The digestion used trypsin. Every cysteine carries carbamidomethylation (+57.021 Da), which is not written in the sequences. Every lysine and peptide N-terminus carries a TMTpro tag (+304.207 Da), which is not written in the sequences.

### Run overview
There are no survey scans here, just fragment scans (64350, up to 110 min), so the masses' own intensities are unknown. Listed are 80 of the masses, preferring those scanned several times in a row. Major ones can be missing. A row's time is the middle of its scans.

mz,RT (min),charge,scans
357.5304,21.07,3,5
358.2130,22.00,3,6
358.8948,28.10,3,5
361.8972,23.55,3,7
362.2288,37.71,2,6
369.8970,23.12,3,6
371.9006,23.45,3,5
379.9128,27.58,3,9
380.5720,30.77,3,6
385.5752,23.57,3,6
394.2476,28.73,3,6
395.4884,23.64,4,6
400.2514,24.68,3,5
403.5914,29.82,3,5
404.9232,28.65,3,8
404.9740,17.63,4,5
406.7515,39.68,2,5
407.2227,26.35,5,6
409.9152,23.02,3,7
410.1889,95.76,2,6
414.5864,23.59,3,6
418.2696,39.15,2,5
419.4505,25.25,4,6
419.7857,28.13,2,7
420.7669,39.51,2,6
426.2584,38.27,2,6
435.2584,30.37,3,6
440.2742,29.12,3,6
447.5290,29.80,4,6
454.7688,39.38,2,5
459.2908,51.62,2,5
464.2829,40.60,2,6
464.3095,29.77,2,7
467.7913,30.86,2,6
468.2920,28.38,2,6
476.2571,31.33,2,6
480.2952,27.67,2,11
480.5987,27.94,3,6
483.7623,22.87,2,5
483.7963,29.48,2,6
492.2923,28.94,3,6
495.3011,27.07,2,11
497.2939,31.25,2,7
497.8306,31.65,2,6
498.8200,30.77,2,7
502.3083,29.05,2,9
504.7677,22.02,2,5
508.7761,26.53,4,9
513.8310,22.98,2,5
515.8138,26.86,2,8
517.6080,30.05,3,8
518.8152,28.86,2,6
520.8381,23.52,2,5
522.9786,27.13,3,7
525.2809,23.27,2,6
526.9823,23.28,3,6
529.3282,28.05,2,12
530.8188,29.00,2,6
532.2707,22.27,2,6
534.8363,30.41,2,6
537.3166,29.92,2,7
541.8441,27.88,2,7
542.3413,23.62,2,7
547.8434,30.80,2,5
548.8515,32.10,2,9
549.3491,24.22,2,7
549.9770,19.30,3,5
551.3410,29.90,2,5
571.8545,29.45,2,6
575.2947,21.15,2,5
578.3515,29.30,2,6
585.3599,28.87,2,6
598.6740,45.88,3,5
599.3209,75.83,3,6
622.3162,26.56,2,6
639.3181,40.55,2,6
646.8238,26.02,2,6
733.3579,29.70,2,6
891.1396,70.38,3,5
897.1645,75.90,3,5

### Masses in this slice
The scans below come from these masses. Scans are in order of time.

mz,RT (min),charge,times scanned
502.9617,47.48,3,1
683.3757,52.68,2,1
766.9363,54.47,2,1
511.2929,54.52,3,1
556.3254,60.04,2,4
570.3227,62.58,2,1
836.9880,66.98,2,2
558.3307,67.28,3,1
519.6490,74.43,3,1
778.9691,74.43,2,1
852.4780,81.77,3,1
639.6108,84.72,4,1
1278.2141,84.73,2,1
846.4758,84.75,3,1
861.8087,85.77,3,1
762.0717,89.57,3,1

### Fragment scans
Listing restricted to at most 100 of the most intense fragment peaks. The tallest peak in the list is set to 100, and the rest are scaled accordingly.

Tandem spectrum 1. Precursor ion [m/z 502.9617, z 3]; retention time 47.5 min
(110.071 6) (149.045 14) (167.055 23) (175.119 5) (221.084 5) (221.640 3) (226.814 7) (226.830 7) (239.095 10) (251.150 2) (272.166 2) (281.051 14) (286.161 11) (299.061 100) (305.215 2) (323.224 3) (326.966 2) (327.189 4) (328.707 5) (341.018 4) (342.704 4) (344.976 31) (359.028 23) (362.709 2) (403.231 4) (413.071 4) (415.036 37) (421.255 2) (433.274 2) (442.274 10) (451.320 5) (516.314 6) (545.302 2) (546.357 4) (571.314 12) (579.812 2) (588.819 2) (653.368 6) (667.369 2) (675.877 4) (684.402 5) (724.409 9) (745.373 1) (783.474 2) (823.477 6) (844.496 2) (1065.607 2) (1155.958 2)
Peak identities:
- 175.119: y(1) +R
- 403.231: y(3) +VE
- 516.314: y(4) +L
- 653.368: y(5) +H
- 327.189: y(5)++
- 724.409: y(6) +A
- 362.709: y(6)++
- 823.477: y(7) +V
- 1065.607: y(9) +EI
- 442.274: b(1) +H
- 221.640: b(1)++
- 571.314: b(2) +E
- 286.161: b(2)++
- 684.402: b(3) +I
- 342.704: b(3)++
- 783.474: b(4) +V
- 421.255: internal IVAH
- 110.071: Imm-H
- 305.215: intact tag
Candidate sequences: {"HEIVAHLVER": "confident"}

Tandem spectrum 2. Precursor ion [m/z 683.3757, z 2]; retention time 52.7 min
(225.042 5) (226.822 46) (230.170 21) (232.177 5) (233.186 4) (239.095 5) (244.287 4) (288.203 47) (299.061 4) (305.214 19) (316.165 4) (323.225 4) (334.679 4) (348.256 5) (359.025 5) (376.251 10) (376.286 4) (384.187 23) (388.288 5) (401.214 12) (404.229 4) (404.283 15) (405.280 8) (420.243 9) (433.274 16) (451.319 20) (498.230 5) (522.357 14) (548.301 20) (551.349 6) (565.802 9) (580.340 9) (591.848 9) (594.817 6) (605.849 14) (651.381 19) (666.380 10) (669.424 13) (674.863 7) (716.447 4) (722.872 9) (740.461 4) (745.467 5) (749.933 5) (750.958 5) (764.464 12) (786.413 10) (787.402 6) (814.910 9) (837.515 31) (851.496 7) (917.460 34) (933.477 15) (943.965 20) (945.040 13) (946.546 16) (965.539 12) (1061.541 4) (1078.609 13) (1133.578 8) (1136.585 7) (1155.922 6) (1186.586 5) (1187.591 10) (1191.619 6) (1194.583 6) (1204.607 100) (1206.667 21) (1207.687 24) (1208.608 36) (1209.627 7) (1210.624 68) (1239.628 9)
Peak identities:
- 401.214: y(3) +PER
- 786.413: y(7)
- 933.477: y(8) +F
- 433.274: b(1) +Q
- 580.340: b(2) +F
- 651.381: b(3) +A
- 764.464: b(4) +L
- 851.496: b(5) +S
- 965.539: b(6) +N
- 384.187: y(3)-NH3
- 498.230: y(4)-NH3
- 405.280: a(1)
- 674.863: prec-NH3++
- 305.214: intact tag
Candidate sequences: {"QFALSNPER": "confident"}

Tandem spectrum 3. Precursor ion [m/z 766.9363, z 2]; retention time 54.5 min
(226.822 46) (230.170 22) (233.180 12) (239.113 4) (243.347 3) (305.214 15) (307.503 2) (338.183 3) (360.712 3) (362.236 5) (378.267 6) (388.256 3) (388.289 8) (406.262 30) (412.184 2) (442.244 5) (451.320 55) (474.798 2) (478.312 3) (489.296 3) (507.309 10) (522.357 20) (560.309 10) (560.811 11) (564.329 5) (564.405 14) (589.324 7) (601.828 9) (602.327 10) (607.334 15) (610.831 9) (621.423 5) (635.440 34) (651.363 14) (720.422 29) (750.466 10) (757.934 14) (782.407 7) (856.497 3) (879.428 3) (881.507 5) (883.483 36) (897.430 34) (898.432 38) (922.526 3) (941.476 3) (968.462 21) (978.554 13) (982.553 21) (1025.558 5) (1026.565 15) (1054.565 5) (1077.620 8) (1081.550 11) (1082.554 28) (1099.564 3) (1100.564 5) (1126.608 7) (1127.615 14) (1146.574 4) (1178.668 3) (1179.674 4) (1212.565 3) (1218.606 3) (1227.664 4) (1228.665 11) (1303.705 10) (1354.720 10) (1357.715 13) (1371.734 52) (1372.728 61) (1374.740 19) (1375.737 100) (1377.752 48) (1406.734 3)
Peak identities:
- 451.320: y(1) +K
- 564.405: y(2) +L
- 635.440: y(3) +A
- 750.466: y(4) +D
- 881.507: y(5) +M
- 1025.558: y(7) +GS
- 1126.608: y(8) +T
- 406.262: b(1) +T
- 507.309: b(2) +T
- 564.329: b(3) +G
- 651.363: b(4) +S
- 782.407: b(5) +M
- 897.430: b(6) +D
- 968.462: b(7) +A
- 1081.550: b(8) +L
- 489.296: b(2)-H2O
- 378.267: a(1)
- 305.214: intact tag
- 898.432: b(6) iso1
- 1026.565: y(7) iso1
- 1082.554: b(8) iso1
- 1127.615: y(8) iso1
Candidate sequences: {"TTGSMDALK isolated at M+1": "confident"}

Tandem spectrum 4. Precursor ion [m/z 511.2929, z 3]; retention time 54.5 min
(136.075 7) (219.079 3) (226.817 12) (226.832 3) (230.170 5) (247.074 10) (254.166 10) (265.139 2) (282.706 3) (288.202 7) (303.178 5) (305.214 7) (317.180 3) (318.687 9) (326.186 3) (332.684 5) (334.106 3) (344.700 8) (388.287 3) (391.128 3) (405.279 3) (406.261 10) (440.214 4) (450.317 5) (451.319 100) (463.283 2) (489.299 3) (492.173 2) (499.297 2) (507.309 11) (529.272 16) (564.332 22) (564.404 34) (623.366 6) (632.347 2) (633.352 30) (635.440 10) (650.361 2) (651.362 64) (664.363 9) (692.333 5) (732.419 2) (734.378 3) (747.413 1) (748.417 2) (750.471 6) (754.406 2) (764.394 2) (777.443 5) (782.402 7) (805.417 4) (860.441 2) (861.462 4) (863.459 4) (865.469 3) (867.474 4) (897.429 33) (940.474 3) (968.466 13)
Peak identities:
- 451.319: y(1) +K
- 564.404: y(2) +L
- 282.706: y(2)++
- 635.440: y(3) +A
- 750.471: y(4) +D
- 406.261: b(1) +T
- 507.309: b(2) +T
- 564.332: b(3) +G
- 651.362: b(4) +S
- 782.402: b(5) +M
- 897.429: b(6) +D
- 968.466: b(7) +A
- 489.299: b(2)-H2O
- 633.352: b(4)-H2O
- 764.394: b(5)-H2O
- 623.366: a(4)
- 754.406: a(5)
- 940.474: a(7)
- 219.079: internal SM
- 247.074: internal MD
- 334.106: internal SMD
- 391.128: internal GSMD
- 305.214: intact tag
Candidate sequences: {"TTGSMDALK": "confident"}

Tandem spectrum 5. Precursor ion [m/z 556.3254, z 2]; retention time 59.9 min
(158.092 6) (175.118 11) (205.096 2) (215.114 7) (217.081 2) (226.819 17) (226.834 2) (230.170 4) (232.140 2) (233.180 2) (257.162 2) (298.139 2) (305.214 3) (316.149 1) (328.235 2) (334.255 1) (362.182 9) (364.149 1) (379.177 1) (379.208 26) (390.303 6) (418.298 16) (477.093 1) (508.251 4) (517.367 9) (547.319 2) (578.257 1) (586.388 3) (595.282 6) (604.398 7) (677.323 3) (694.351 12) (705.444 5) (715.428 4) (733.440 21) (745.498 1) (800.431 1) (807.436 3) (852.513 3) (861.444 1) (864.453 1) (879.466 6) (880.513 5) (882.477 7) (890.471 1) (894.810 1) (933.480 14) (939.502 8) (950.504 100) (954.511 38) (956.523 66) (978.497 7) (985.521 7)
Peak identities:
- 175.118: y(1) +R
- 232.140: y(2) +G
- 379.208: y(3) +F
- 508.251: y(4) +E
- 595.282: y(5) +S
- 694.351: y(6) +V
- 418.298: b(1) +I
- 517.367: b(2) +V
- 604.398: b(3) +S
- 733.440: b(4) +E
- 880.513: b(5) +F
- 158.092: y(1)-NH3
- 215.114: y(2)-NH3
- 362.182: y(3)-NH3
- 578.257: y(5)-NH3
- 677.323: y(6)-NH3
- 586.388: b(3)-H2O
- 715.428: b(4)-H2O
- 390.303: a(1)
- 705.444: a(4)
- 852.513: a(5)
- 547.319: prec-H2O++
- 298.139: internal VSE-H2O
- 316.149: internal VSE
- 364.149: internal SEF
- 305.214: intact tag
Candidate sequences: {"IVSEFGR": "confident"}

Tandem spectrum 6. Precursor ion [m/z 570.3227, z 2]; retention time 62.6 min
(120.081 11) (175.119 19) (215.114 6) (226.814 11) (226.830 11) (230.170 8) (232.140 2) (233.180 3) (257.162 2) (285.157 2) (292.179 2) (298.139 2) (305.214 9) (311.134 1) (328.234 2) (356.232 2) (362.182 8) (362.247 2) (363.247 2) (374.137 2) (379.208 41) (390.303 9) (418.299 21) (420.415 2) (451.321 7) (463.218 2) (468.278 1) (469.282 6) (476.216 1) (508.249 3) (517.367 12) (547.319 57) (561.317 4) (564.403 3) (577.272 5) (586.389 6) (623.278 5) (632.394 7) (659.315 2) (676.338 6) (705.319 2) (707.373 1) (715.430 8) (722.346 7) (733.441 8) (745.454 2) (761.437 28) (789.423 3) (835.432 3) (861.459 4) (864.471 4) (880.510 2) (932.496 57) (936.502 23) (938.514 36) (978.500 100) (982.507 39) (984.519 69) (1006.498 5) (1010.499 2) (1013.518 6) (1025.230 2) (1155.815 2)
Relative to scan 5, this peptide measures about 27.99 Da heavier. The peaks in common include scan 5's b(1), b(2), y(1), y(2), y(3) and y(4). Moved by the same mass: scan 5's b(3) to 632.394, b(4) to 761.437, y(5) to 623.278, y(6) to 722.346.
Peak identities:
- 175.119: y(1) +R
- 232.140: y(2) +G
- 379.208: y(3) +F
- 508.249: y(4) +E
- 623.278: y(5) +S(fo)
- 722.346: y(6) +V
- 418.299: b(1) +I
- 517.367: b(2) +V
- 632.394: b(3) +S(fo)
- 761.437: b(4) +E
- 215.114: y(2)-NH3
- 362.182: y(3)-NH3
- 705.319: y(6)-NH3
- 390.303: a(1)
- 733.441: a(4)
- 561.317: prec-H2O++
- 120.081: Imm-F
- 305.214: intact tag
Candidate sequences: {"IVS(fo)EFGR": "fairly confident"}

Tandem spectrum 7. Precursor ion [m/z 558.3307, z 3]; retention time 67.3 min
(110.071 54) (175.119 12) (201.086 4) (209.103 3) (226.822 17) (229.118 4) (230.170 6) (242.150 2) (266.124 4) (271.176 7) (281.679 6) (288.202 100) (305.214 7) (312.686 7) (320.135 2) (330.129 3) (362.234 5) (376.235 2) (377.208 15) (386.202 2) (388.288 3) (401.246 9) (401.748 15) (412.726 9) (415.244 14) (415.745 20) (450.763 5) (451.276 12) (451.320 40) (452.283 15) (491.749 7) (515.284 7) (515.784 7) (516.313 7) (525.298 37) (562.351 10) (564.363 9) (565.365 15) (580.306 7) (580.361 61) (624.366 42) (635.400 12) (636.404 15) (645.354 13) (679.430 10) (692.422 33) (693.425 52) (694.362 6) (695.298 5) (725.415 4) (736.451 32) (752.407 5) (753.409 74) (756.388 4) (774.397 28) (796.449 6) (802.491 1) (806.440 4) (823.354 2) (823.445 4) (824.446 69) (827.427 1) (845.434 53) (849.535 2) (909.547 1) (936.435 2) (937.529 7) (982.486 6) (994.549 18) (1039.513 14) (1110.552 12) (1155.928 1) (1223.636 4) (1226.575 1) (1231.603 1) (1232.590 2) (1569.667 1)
Peak identities:
- 451.320: y(1) +K
- 580.361: y(2) +E
- 679.430: y(3) +V
- 736.451: y(4) +G
- 849.535: y(5) +L
- 362.234: b(1) +G
- 525.298: b(2) +Y
- 624.366: b(3) +V
- 753.409: b(4) +E
- 824.446: b(5) +A
- 937.529: b(6) +L
- 994.549: b(7) +G
- 562.351: y(2)-H2O
- 281.679: y(2)-H2O++
- 806.440: b(5)-H2O
- 725.415: a(4)
- 796.449: a(5)
- 242.150: internal ALG
- 305.214: intact tag
Candidate sequences: {"GYVEALGVEK": "confident"}
Looks chimeric with: FLAGHAEELDLR, 3+, precursor 558.98. Ions: y(1) 175.119, y(2) 288.202, y(4) 516.313, b(2) 565.365, b(3) 636.404, y(5) 645.354, b(4) 693.425, y(6) 774.397, y(7) 845.434, y(9) 1039.513, y(10) 1110.552, y(11) 1223.636

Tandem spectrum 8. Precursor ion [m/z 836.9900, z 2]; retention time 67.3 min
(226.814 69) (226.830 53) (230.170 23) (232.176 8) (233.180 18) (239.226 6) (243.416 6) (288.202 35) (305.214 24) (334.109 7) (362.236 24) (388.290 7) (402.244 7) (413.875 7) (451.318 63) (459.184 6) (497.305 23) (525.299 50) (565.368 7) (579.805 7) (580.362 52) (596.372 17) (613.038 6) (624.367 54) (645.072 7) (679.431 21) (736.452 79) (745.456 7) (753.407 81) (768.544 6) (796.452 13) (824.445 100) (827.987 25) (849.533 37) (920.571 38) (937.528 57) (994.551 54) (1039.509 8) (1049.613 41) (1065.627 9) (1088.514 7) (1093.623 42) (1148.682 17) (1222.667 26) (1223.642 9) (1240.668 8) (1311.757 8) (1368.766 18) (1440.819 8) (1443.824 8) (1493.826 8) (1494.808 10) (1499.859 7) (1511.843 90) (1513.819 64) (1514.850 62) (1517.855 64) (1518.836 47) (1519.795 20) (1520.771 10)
Same neutral mass as scan 7, at another charge and at about the same time. Recurring here: that scan's b(5), b(6), b(7), y(1), y(2), y(3), y(4) and y(5).
Peak identities:
- 451.318: y(1) +K
- 580.362: y(2) +E
- 679.431: y(3) +V
- 736.452: y(4) +G
- 849.533: y(5) +L
- 920.571: y(6) +A
- 1049.613: y(7) +E
- 1148.682: y(8) +V
- 1311.757: y(9) +Y
- 362.236: b(1) +G
- 525.299: b(2) +Y
- 624.367: b(3) +V
- 753.407: b(4) +E
- 824.445: b(5) +A
- 937.528: b(6) +L
- 994.551: b(7) +G
- 1093.623: b(8) +V
- 1222.667: b(9) +E
- 497.305: a(2)
- 596.372: a(3)
- 796.452: a(5)
- 1065.627: a(8)
- 827.987: prec-H2O++
- 305.214: intact tag
Candidate sequences: {"GYVEALGVEK": "confident"}

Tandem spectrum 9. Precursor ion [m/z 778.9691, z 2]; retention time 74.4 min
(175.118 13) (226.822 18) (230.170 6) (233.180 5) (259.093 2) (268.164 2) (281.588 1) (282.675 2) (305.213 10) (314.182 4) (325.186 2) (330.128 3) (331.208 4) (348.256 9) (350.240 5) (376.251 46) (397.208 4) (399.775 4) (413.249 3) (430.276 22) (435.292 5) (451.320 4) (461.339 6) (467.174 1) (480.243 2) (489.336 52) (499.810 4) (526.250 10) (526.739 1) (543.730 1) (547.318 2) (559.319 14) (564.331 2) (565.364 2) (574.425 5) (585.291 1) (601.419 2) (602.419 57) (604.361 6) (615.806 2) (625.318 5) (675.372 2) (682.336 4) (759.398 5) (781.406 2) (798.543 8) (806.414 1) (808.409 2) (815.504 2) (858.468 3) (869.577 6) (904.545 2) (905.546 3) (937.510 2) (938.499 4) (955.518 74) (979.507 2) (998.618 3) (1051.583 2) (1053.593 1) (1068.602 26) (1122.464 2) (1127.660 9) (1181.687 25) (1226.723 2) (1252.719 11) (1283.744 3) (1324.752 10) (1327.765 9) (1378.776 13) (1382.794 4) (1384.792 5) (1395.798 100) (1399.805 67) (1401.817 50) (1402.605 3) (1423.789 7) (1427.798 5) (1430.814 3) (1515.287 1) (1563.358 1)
Peak identities:
- 175.118: y(1) +R
- 331.208: y(3) +GV
- 430.276: y(4) +V
- 559.319: y(5) +E
- 759.398: y(7) +AE
- 858.468: y(8) +V
- 955.518: y(9) +P
- 1068.602: y(10) +I
- 1181.687: y(11) +I
- 376.251: b(1) +A
- 489.336: b(2) +I
- 602.419: b(3) +I
- 798.543: b(5) +PV
- 869.577: b(6) +A
- 998.618: b(7) +E
- 1127.660: b(8) +E
- 1226.723: b(9) +V
- 1283.744: b(10) +G
- 314.182: y(3)-NH3
- 413.249: y(4)-NH3
- 937.510: y(9)-H2O
- 938.499: y(9)-NH3
- 1051.583: y(10)-NH3
- 348.256: a(1)
- 461.339: a(2)
- 574.425: a(3)
- 259.093: internal EE
- 268.164: internal PVA
- 330.128: internal AEE
- 397.208: internal PVAE
- 526.250: internal PVAEE
- 625.318: internal PVAEEV
- 305.213: intact tag
Candidate sequences: {"AIIPVAEEVGVR": "confident"}

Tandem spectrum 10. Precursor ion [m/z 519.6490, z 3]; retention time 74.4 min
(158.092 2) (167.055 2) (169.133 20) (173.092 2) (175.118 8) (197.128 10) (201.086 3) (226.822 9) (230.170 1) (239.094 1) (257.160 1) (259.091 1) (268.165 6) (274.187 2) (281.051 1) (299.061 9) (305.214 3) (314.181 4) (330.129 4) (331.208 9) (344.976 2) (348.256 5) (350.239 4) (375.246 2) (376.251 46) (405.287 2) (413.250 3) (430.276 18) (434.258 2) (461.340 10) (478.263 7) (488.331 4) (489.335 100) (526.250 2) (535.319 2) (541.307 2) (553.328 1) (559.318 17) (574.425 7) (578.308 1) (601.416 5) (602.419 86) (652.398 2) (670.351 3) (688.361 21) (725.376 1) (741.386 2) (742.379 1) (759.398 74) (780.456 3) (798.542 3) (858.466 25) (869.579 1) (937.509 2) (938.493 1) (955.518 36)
The same neutral mass as scan 9, in a different charge state and at about the same time. Recurring here: scan 9's b(6), y(1), y(3), y(4), y(5), y(7), y(8) and y(9).
Peak identities:
- 175.118: y(1) +R
- 274.187: y(2) +V
- 331.208: y(3) +G
- 430.276: y(4) +V
- 559.318: y(5) +E
- 688.361: y(6) +E
- 759.398: y(7) +A
- 858.466: y(8) +V
- 955.518: y(9) +P
- 478.263: y(9)++
- 376.251: b(1) +A
- 489.335: b(2) +I
- 602.419: b(3) +I
- 798.542: b(5) +PV
- 869.579: b(6) +A
- 158.092: y(1)-NH3
- 257.160: y(2)-NH3
- 314.181: y(3)-NH3
- 413.250: y(4)-NH3
- 541.307: y(5)-H2O
- 670.351: y(6)-H2O
- 741.386: y(7)-H2O
- 937.509: y(9)-H2O
- 938.493: y(9)-NH3
- 348.256: a(1)
- 461.340: a(2)
- 574.425: a(3)
- 169.133: internal PV-CO
- 173.092: internal AE-CO
- 197.128: internal PV
- 201.086: internal AE
- 259.091: internal EE
- 268.165: internal PVA
- 330.129: internal AEE
- 526.250: internal PVAEE
- 305.214: intact tag
Candidate sequences: {"AIIPVAEEVGVR": "confident"}

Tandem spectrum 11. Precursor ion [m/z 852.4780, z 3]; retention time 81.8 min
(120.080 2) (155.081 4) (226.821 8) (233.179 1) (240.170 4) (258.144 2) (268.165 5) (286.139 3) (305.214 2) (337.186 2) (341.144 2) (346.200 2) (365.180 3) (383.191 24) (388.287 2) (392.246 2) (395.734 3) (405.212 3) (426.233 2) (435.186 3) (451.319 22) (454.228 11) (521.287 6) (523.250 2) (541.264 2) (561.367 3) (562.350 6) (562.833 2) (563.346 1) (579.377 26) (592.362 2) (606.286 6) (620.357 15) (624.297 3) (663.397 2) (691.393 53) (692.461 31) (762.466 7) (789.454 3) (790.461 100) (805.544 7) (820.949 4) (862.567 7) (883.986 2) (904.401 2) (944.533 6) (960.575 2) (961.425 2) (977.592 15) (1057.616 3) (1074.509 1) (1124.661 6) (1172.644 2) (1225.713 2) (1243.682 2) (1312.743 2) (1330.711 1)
Peak identities:
- 451.319: y(1) +K
- 579.377: y(2) +Q
- 692.461: y(3) +I
- 805.544: y(4) +I
- 862.567: y(5) +G
- 977.592: y(6) +D
- 1124.661: y(7) +F
- 562.833: y(7)++
- 1225.713: y(8) +T
- 1312.743: y(9) +S
- 392.246: b(1) +S
- 521.287: b(2) +E
- 620.357: b(3) +V
- 691.393: b(4) +A
- 790.461: b(5) +V
- 944.533: b(7) +PG
- 1057.616: b(8) +I
- 1172.644: b(9) +D
- 1243.682: b(10) +A
- 1330.711: b(11) +S
- 561.367: y(2)-H2O
- 562.350: y(2)-NH3
- 960.575: y(6)-NH3
- 592.362: a(3)
- 663.397: a(4)
- 762.466: a(5)
- 155.081: internal PG
- 268.165: internal AVP
- 286.139: internal GID
- 383.191: internal PGID
- 454.228: internal PGIDA
- 541.264: internal PGIDAS
- 120.080: Imm-F
- 305.214: intact tag
Candidate sequences: {"SEVAVPGIDASTFDGIIQK": "confident"}

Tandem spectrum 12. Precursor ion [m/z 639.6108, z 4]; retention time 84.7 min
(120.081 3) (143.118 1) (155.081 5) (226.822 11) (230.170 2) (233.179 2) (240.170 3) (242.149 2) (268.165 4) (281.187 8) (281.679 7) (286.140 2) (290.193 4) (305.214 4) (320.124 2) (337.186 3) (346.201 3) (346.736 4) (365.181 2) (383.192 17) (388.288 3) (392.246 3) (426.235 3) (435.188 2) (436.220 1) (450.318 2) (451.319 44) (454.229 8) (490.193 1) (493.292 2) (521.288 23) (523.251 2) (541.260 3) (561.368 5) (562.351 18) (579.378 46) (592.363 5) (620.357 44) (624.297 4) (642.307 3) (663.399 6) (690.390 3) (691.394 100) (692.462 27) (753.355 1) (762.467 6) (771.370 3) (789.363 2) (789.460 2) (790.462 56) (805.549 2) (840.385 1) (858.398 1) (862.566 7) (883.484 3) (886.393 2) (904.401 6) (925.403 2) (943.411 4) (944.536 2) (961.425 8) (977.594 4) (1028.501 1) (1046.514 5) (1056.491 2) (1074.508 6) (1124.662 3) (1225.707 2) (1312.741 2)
Same neutral mass as scan 11, in a different charge state, but 3 min later. Recurring here: scan 11's y(2), y(3), y(4), y(5), y(6), y(7), y(8) and y(9).
Peak identities:
- 451.319: y(1) +K
- 579.378: y(2) +Q
- 290.193: y(2)++
- 692.462: y(3) +I
- 346.736: y(3)++
- 805.549: y(4) +I
- 862.566: y(5) +G
- 977.594: y(6) +D
- 1124.662: y(7) +F
- 1225.707: y(8) +T
- 1312.741: y(9) +S
- 883.484: y(14)++
- 392.246: b(1) +S
- 521.288: b(2) +E
- 620.357: b(3) +V
- 691.394: b(4) +A
- 790.462: b(5) +V
- 944.536: b(7) +PG
- 561.368: y(2)-H2O
- 562.351: y(2)-NH3
- 281.679: y(2)-NH3++
- 493.292: a(2)
- 592.363: a(3)
- 663.399: a(4)
- 762.467: a(5)
- 155.081: internal PG
- 242.149: internal IQ
- 268.165: internal AVP
- 286.140: internal GID
- 320.124: internal FDG
- 383.192: internal PGID
- 454.229: internal PGIDA
- 541.260: internal PGIDAS
- 120.081: Imm-F
- 305.214: intact tag
Candidate sequences: {"SEVAVPGIDASTFDGIIQK": "confident"}

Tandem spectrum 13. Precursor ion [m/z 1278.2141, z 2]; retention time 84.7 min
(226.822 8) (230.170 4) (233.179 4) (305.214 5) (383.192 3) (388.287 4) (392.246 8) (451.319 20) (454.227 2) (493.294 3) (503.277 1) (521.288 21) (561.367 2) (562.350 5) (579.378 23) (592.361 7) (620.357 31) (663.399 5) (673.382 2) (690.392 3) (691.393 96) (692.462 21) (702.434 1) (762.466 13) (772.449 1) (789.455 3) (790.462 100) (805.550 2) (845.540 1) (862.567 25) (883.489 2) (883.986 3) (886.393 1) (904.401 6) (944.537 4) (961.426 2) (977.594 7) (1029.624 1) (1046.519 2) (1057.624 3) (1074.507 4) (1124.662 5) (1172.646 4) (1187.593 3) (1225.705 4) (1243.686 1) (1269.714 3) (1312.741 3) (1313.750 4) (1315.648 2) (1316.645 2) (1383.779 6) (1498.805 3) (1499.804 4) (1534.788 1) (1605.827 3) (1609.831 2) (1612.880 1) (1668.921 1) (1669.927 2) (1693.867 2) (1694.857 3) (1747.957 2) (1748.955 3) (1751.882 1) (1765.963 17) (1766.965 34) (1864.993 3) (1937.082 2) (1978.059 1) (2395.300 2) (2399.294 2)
The same neutral mass as scan 12, at another charge and at about the same time. Shared peaks include scan 12's y(3), y(4), y(5), y(6), y(7), y(8), y(9) and y(14)++.
Peak identities:
- 451.319: y(1) +K
- 579.378: y(2) +Q
- 692.462: y(3) +I
- 805.550: y(4) +I
- 862.567: y(5) +G
- 977.594: y(6) +D
- 1124.662: y(7) +F
- 1225.705: y(8) +T
- 1312.741: y(9) +S
- 1383.779: y(10) +A
- 1498.805: y(11) +D
- 1668.921: y(13) +GI
- 1765.963: y(14) +P
- 883.489: y(14)++
- 392.246: b(1) +S
- 521.288: b(2) +E
- 620.357: b(3) +V
- 691.393: b(4) +A
- 790.462: b(5) +V
- 944.537: b(7) +PG
- 1057.624: b(8) +I
- 1172.646: b(9) +D
- 1243.686: b(10) +A
- 1693.867: b(14)
- 561.367: y(2)-H2O
- 562.350: y(2)-NH3
- 845.540: y(5)-NH3
- 1747.957: y(14)-H2O
- 503.277: b(2)-H2O
- 673.382: b(4)-H2O
- 772.449: b(5)-H2O
- 493.294: a(2)
- 592.361: a(3)
- 663.399: a(4)
- 762.466: a(5)
- 1029.624: a(8)
- 383.192: internal PGID
- 454.227: internal PGIDA
- 305.214: intact tag
- 883.986: y(14)++ iso1
- 1313.750: y(9) iso1
- 1499.804: y(11) iso1
- 1669.927: y(13) iso1
- 1694.857: b(14) iso1
- 1748.955: y(14)-H2O iso1
- 1766.965: y(14) iso1
Candidate sequences: {"SEVAVPGIDASTFDGIIQK": "confident"}

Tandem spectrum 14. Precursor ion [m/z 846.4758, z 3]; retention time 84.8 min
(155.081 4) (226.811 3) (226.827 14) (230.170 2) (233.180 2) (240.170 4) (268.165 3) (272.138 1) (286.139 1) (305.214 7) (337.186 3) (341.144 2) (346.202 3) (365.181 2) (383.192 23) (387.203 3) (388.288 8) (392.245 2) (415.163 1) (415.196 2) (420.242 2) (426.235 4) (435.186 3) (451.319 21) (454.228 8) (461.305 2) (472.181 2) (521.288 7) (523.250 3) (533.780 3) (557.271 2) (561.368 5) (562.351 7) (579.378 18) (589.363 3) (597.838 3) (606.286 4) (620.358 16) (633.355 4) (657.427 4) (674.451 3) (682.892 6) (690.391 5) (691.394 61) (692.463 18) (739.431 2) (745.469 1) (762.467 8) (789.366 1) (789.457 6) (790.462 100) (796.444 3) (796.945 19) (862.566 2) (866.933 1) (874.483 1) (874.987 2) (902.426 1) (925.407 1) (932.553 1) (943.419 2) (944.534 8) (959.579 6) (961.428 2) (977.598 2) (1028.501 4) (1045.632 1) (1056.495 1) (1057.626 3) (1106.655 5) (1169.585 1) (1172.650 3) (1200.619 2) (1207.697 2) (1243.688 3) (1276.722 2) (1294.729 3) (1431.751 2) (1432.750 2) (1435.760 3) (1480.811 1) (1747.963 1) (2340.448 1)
Against scan 11, the neutral mass is about 18.01 Da lighter. Shared peaks include that scan's b(7), b(8), b(9), b(10), y(1), y(2), y(3) and y(5). Moved by the same mass: that scan's y(6) to 959.579, y(7) to 1106.655, y(8) to 1207.697, y(9) to 1294.729.
Peak identities:
- 451.319: y(1) +K
- 579.378: y(2) +Q
- 692.463: y(3) +I
- 862.566: y(5) +GI
- 959.579: y(6) +D(-h2o)
- 1106.655: y(7) +F
- 1207.697: y(8) +T
- 1294.729: y(9) +S
- 1480.811: y(11) +DA
- 1747.963: y(14) +PGI
- 874.483: y(14)++
- 392.245: b(1) +S
- 521.288: b(2) +E
- 620.358: b(3) +V
- 691.394: b(4) +A
- 790.462: b(5) +V
- 944.534: b(7) +PG
- 1057.626: b(8) +I
- 1172.650: b(9) +D
- 1243.688: b(10) +A
- 1431.751: b(12) +ST
- 561.368: y(2)-H2O
- 562.351: y(2)-NH3
- 674.451: y(3)-H2O
- 1276.722: y(9)-H2O
- 762.467: a(5)
- 155.081: internal PG
- 268.165: internal AVP
- 286.139: internal GID
- 383.192: internal PGID
- 415.196: internal FD(-h2o)GI
- 454.228: internal PGIDA
- 305.214: intact tag
- 874.987: y(14)++ iso1
- 1432.750: b(12) iso1
Candidate sequences: {"SEVAVPGIDASTFD(-h2o)GIIQK": "fairly confident"}

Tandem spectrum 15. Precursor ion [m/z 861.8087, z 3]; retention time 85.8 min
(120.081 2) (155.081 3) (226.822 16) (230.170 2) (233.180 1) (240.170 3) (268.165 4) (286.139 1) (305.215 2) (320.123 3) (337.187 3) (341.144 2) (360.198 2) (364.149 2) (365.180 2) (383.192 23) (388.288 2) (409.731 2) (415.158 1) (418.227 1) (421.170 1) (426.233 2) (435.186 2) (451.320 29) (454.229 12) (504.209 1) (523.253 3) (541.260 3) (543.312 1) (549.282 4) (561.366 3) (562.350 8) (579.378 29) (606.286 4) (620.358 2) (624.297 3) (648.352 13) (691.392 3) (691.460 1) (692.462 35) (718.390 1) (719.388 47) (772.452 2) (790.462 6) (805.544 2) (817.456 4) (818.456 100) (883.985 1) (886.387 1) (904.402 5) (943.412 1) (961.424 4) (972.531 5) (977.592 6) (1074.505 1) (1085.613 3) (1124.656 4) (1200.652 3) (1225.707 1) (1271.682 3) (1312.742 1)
Against scan 12, this peptide measures about 27.99 Da heavier. Recurring here: that scan's y(1), y(2), y(3), y(4), y(6), y(7), y(8) and y(9). Moved by the same mass: scan 12's b(2) to 549.282, b(3) to 648.352, b(4) to 719.388, b(5) to 818.456, b(7) to 972.531.
Peak identities:
- 451.320: y(1) +K
- 579.378: y(2) +Q
- 692.462: y(3) +I
- 805.544: y(4) +I
- 977.592: y(6) +DG
- 1124.656: y(7) +F
- 1225.707: y(8) +T
- 1312.742: y(9) +S
- 549.282: b(2) +S(fo)E
- 648.352: b(3) +V
- 719.388: b(4) +A
- 818.456: b(5) +V
- 972.531: b(7) +PG
- 1085.613: b(8) +I
- 1200.652: b(9) +D
- 1271.682: b(10) +A
- 561.366: y(2)-H2O
- 562.350: y(2)-NH3
- 620.358: a(3)
- 691.392: a(4)
- 790.462: a(5)
- 155.081: internal PG
- 268.165: internal AVP
- 286.139: internal GID
- 320.123: internal FDG
- 364.149: internal TFD
- 383.192: internal PGID
- 421.170: internal TFDG
- 454.229: internal PGIDA
- 541.260: internal PGIDAS
- 120.081: Imm-F
- 305.215: intact tag
Candidate sequences: {"S(fo)EVAVPGIDASTFDGIIQK": "fairly confident"}

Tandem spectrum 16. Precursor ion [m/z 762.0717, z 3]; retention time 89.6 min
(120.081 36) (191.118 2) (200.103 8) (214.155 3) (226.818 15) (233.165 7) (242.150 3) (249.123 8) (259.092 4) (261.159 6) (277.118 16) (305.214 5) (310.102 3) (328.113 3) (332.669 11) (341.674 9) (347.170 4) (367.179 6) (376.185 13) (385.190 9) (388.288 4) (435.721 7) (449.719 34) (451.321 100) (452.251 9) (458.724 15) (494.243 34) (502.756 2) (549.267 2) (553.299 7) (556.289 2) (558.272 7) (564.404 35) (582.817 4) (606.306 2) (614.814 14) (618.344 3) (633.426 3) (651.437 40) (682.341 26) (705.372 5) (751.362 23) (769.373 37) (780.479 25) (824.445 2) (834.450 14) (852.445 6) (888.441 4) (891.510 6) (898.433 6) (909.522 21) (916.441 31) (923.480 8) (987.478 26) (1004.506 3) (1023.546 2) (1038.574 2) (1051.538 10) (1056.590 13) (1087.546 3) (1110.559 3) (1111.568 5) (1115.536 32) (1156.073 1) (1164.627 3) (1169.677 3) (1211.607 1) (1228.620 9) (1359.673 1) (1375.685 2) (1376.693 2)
Peak identities:
- 451.321: y(1) +K
- 564.404: y(2) +L
- 651.437: y(3) +S
- 780.479: y(4) +E
- 909.522: y(5) +E
- 1056.590: y(6) +F
- 1169.677: y(7) +L
- 452.251: b(1) +M(ox)
- 553.299: b(2) +T
- 682.341: b(3) +E
- 769.373: b(4) +S
- 916.441: b(5) +F
- 987.478: b(6) +A
- 1115.536: b(7) +Q
- 1228.620: b(8) +L
- 1375.685: b(9) +F
- 633.426: y(3)-H2O
- 891.510: y(5)-H2O
- 1038.574: y(6)-H2O
- 618.344: b(3)-CH4SO
- 705.372: b(4)-CH4SO
- 751.362: b(4)-H2O
- 852.445: b(5)-CH4SO
- 898.433: b(5)-H2O
- 923.480: b(6)-CH4SO
- 1051.538: b(7)-CH4SO
- 1164.627: b(8)-CH4SO
- 888.441: a(5)
- 1087.546: a(7)
- 200.103: internal AQ
- 214.155: internal QL-CO
- 233.165: internal LF-CO
- 242.150: internal QL
- 249.123: internal FE-CO
- 259.092: internal EE
- 261.159: internal LF
- 277.118: internal FE
- 347.170: internal FAQ
- 120.081: Imm-F
- 305.214: intact tag
- 1376.693: b(9) iso1
Candidate sequences: {"M(ox)TESFAQLFEESLK": "confident"}

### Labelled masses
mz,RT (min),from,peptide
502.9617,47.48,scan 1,HEIVAHLVER
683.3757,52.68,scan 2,QFALSNPER
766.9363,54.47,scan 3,TTGSMDALK isolated at M+1
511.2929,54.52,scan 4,TTGSMDALK
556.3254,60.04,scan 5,IVSEFGR
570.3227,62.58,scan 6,IVS(fo)EFGR
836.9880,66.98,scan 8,GYVEALGVEK
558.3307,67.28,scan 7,GYVEALGVEK
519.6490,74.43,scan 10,AIIPVAEEVGVR
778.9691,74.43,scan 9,AIIPVAEEVGVR
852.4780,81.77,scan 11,SEVAVPGIDASTFDGIIQK
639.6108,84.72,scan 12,SEVAVPGIDASTFDGIIQK
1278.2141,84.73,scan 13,SEVAVPGIDASTFDGIIQK
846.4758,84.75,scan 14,SEVAVPGIDASTFD(-h2o)GIIQK
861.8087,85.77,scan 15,S(fo)EVAVPGIDASTFDGIIQK
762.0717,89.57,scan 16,M(ox)TESFAQLFEESLK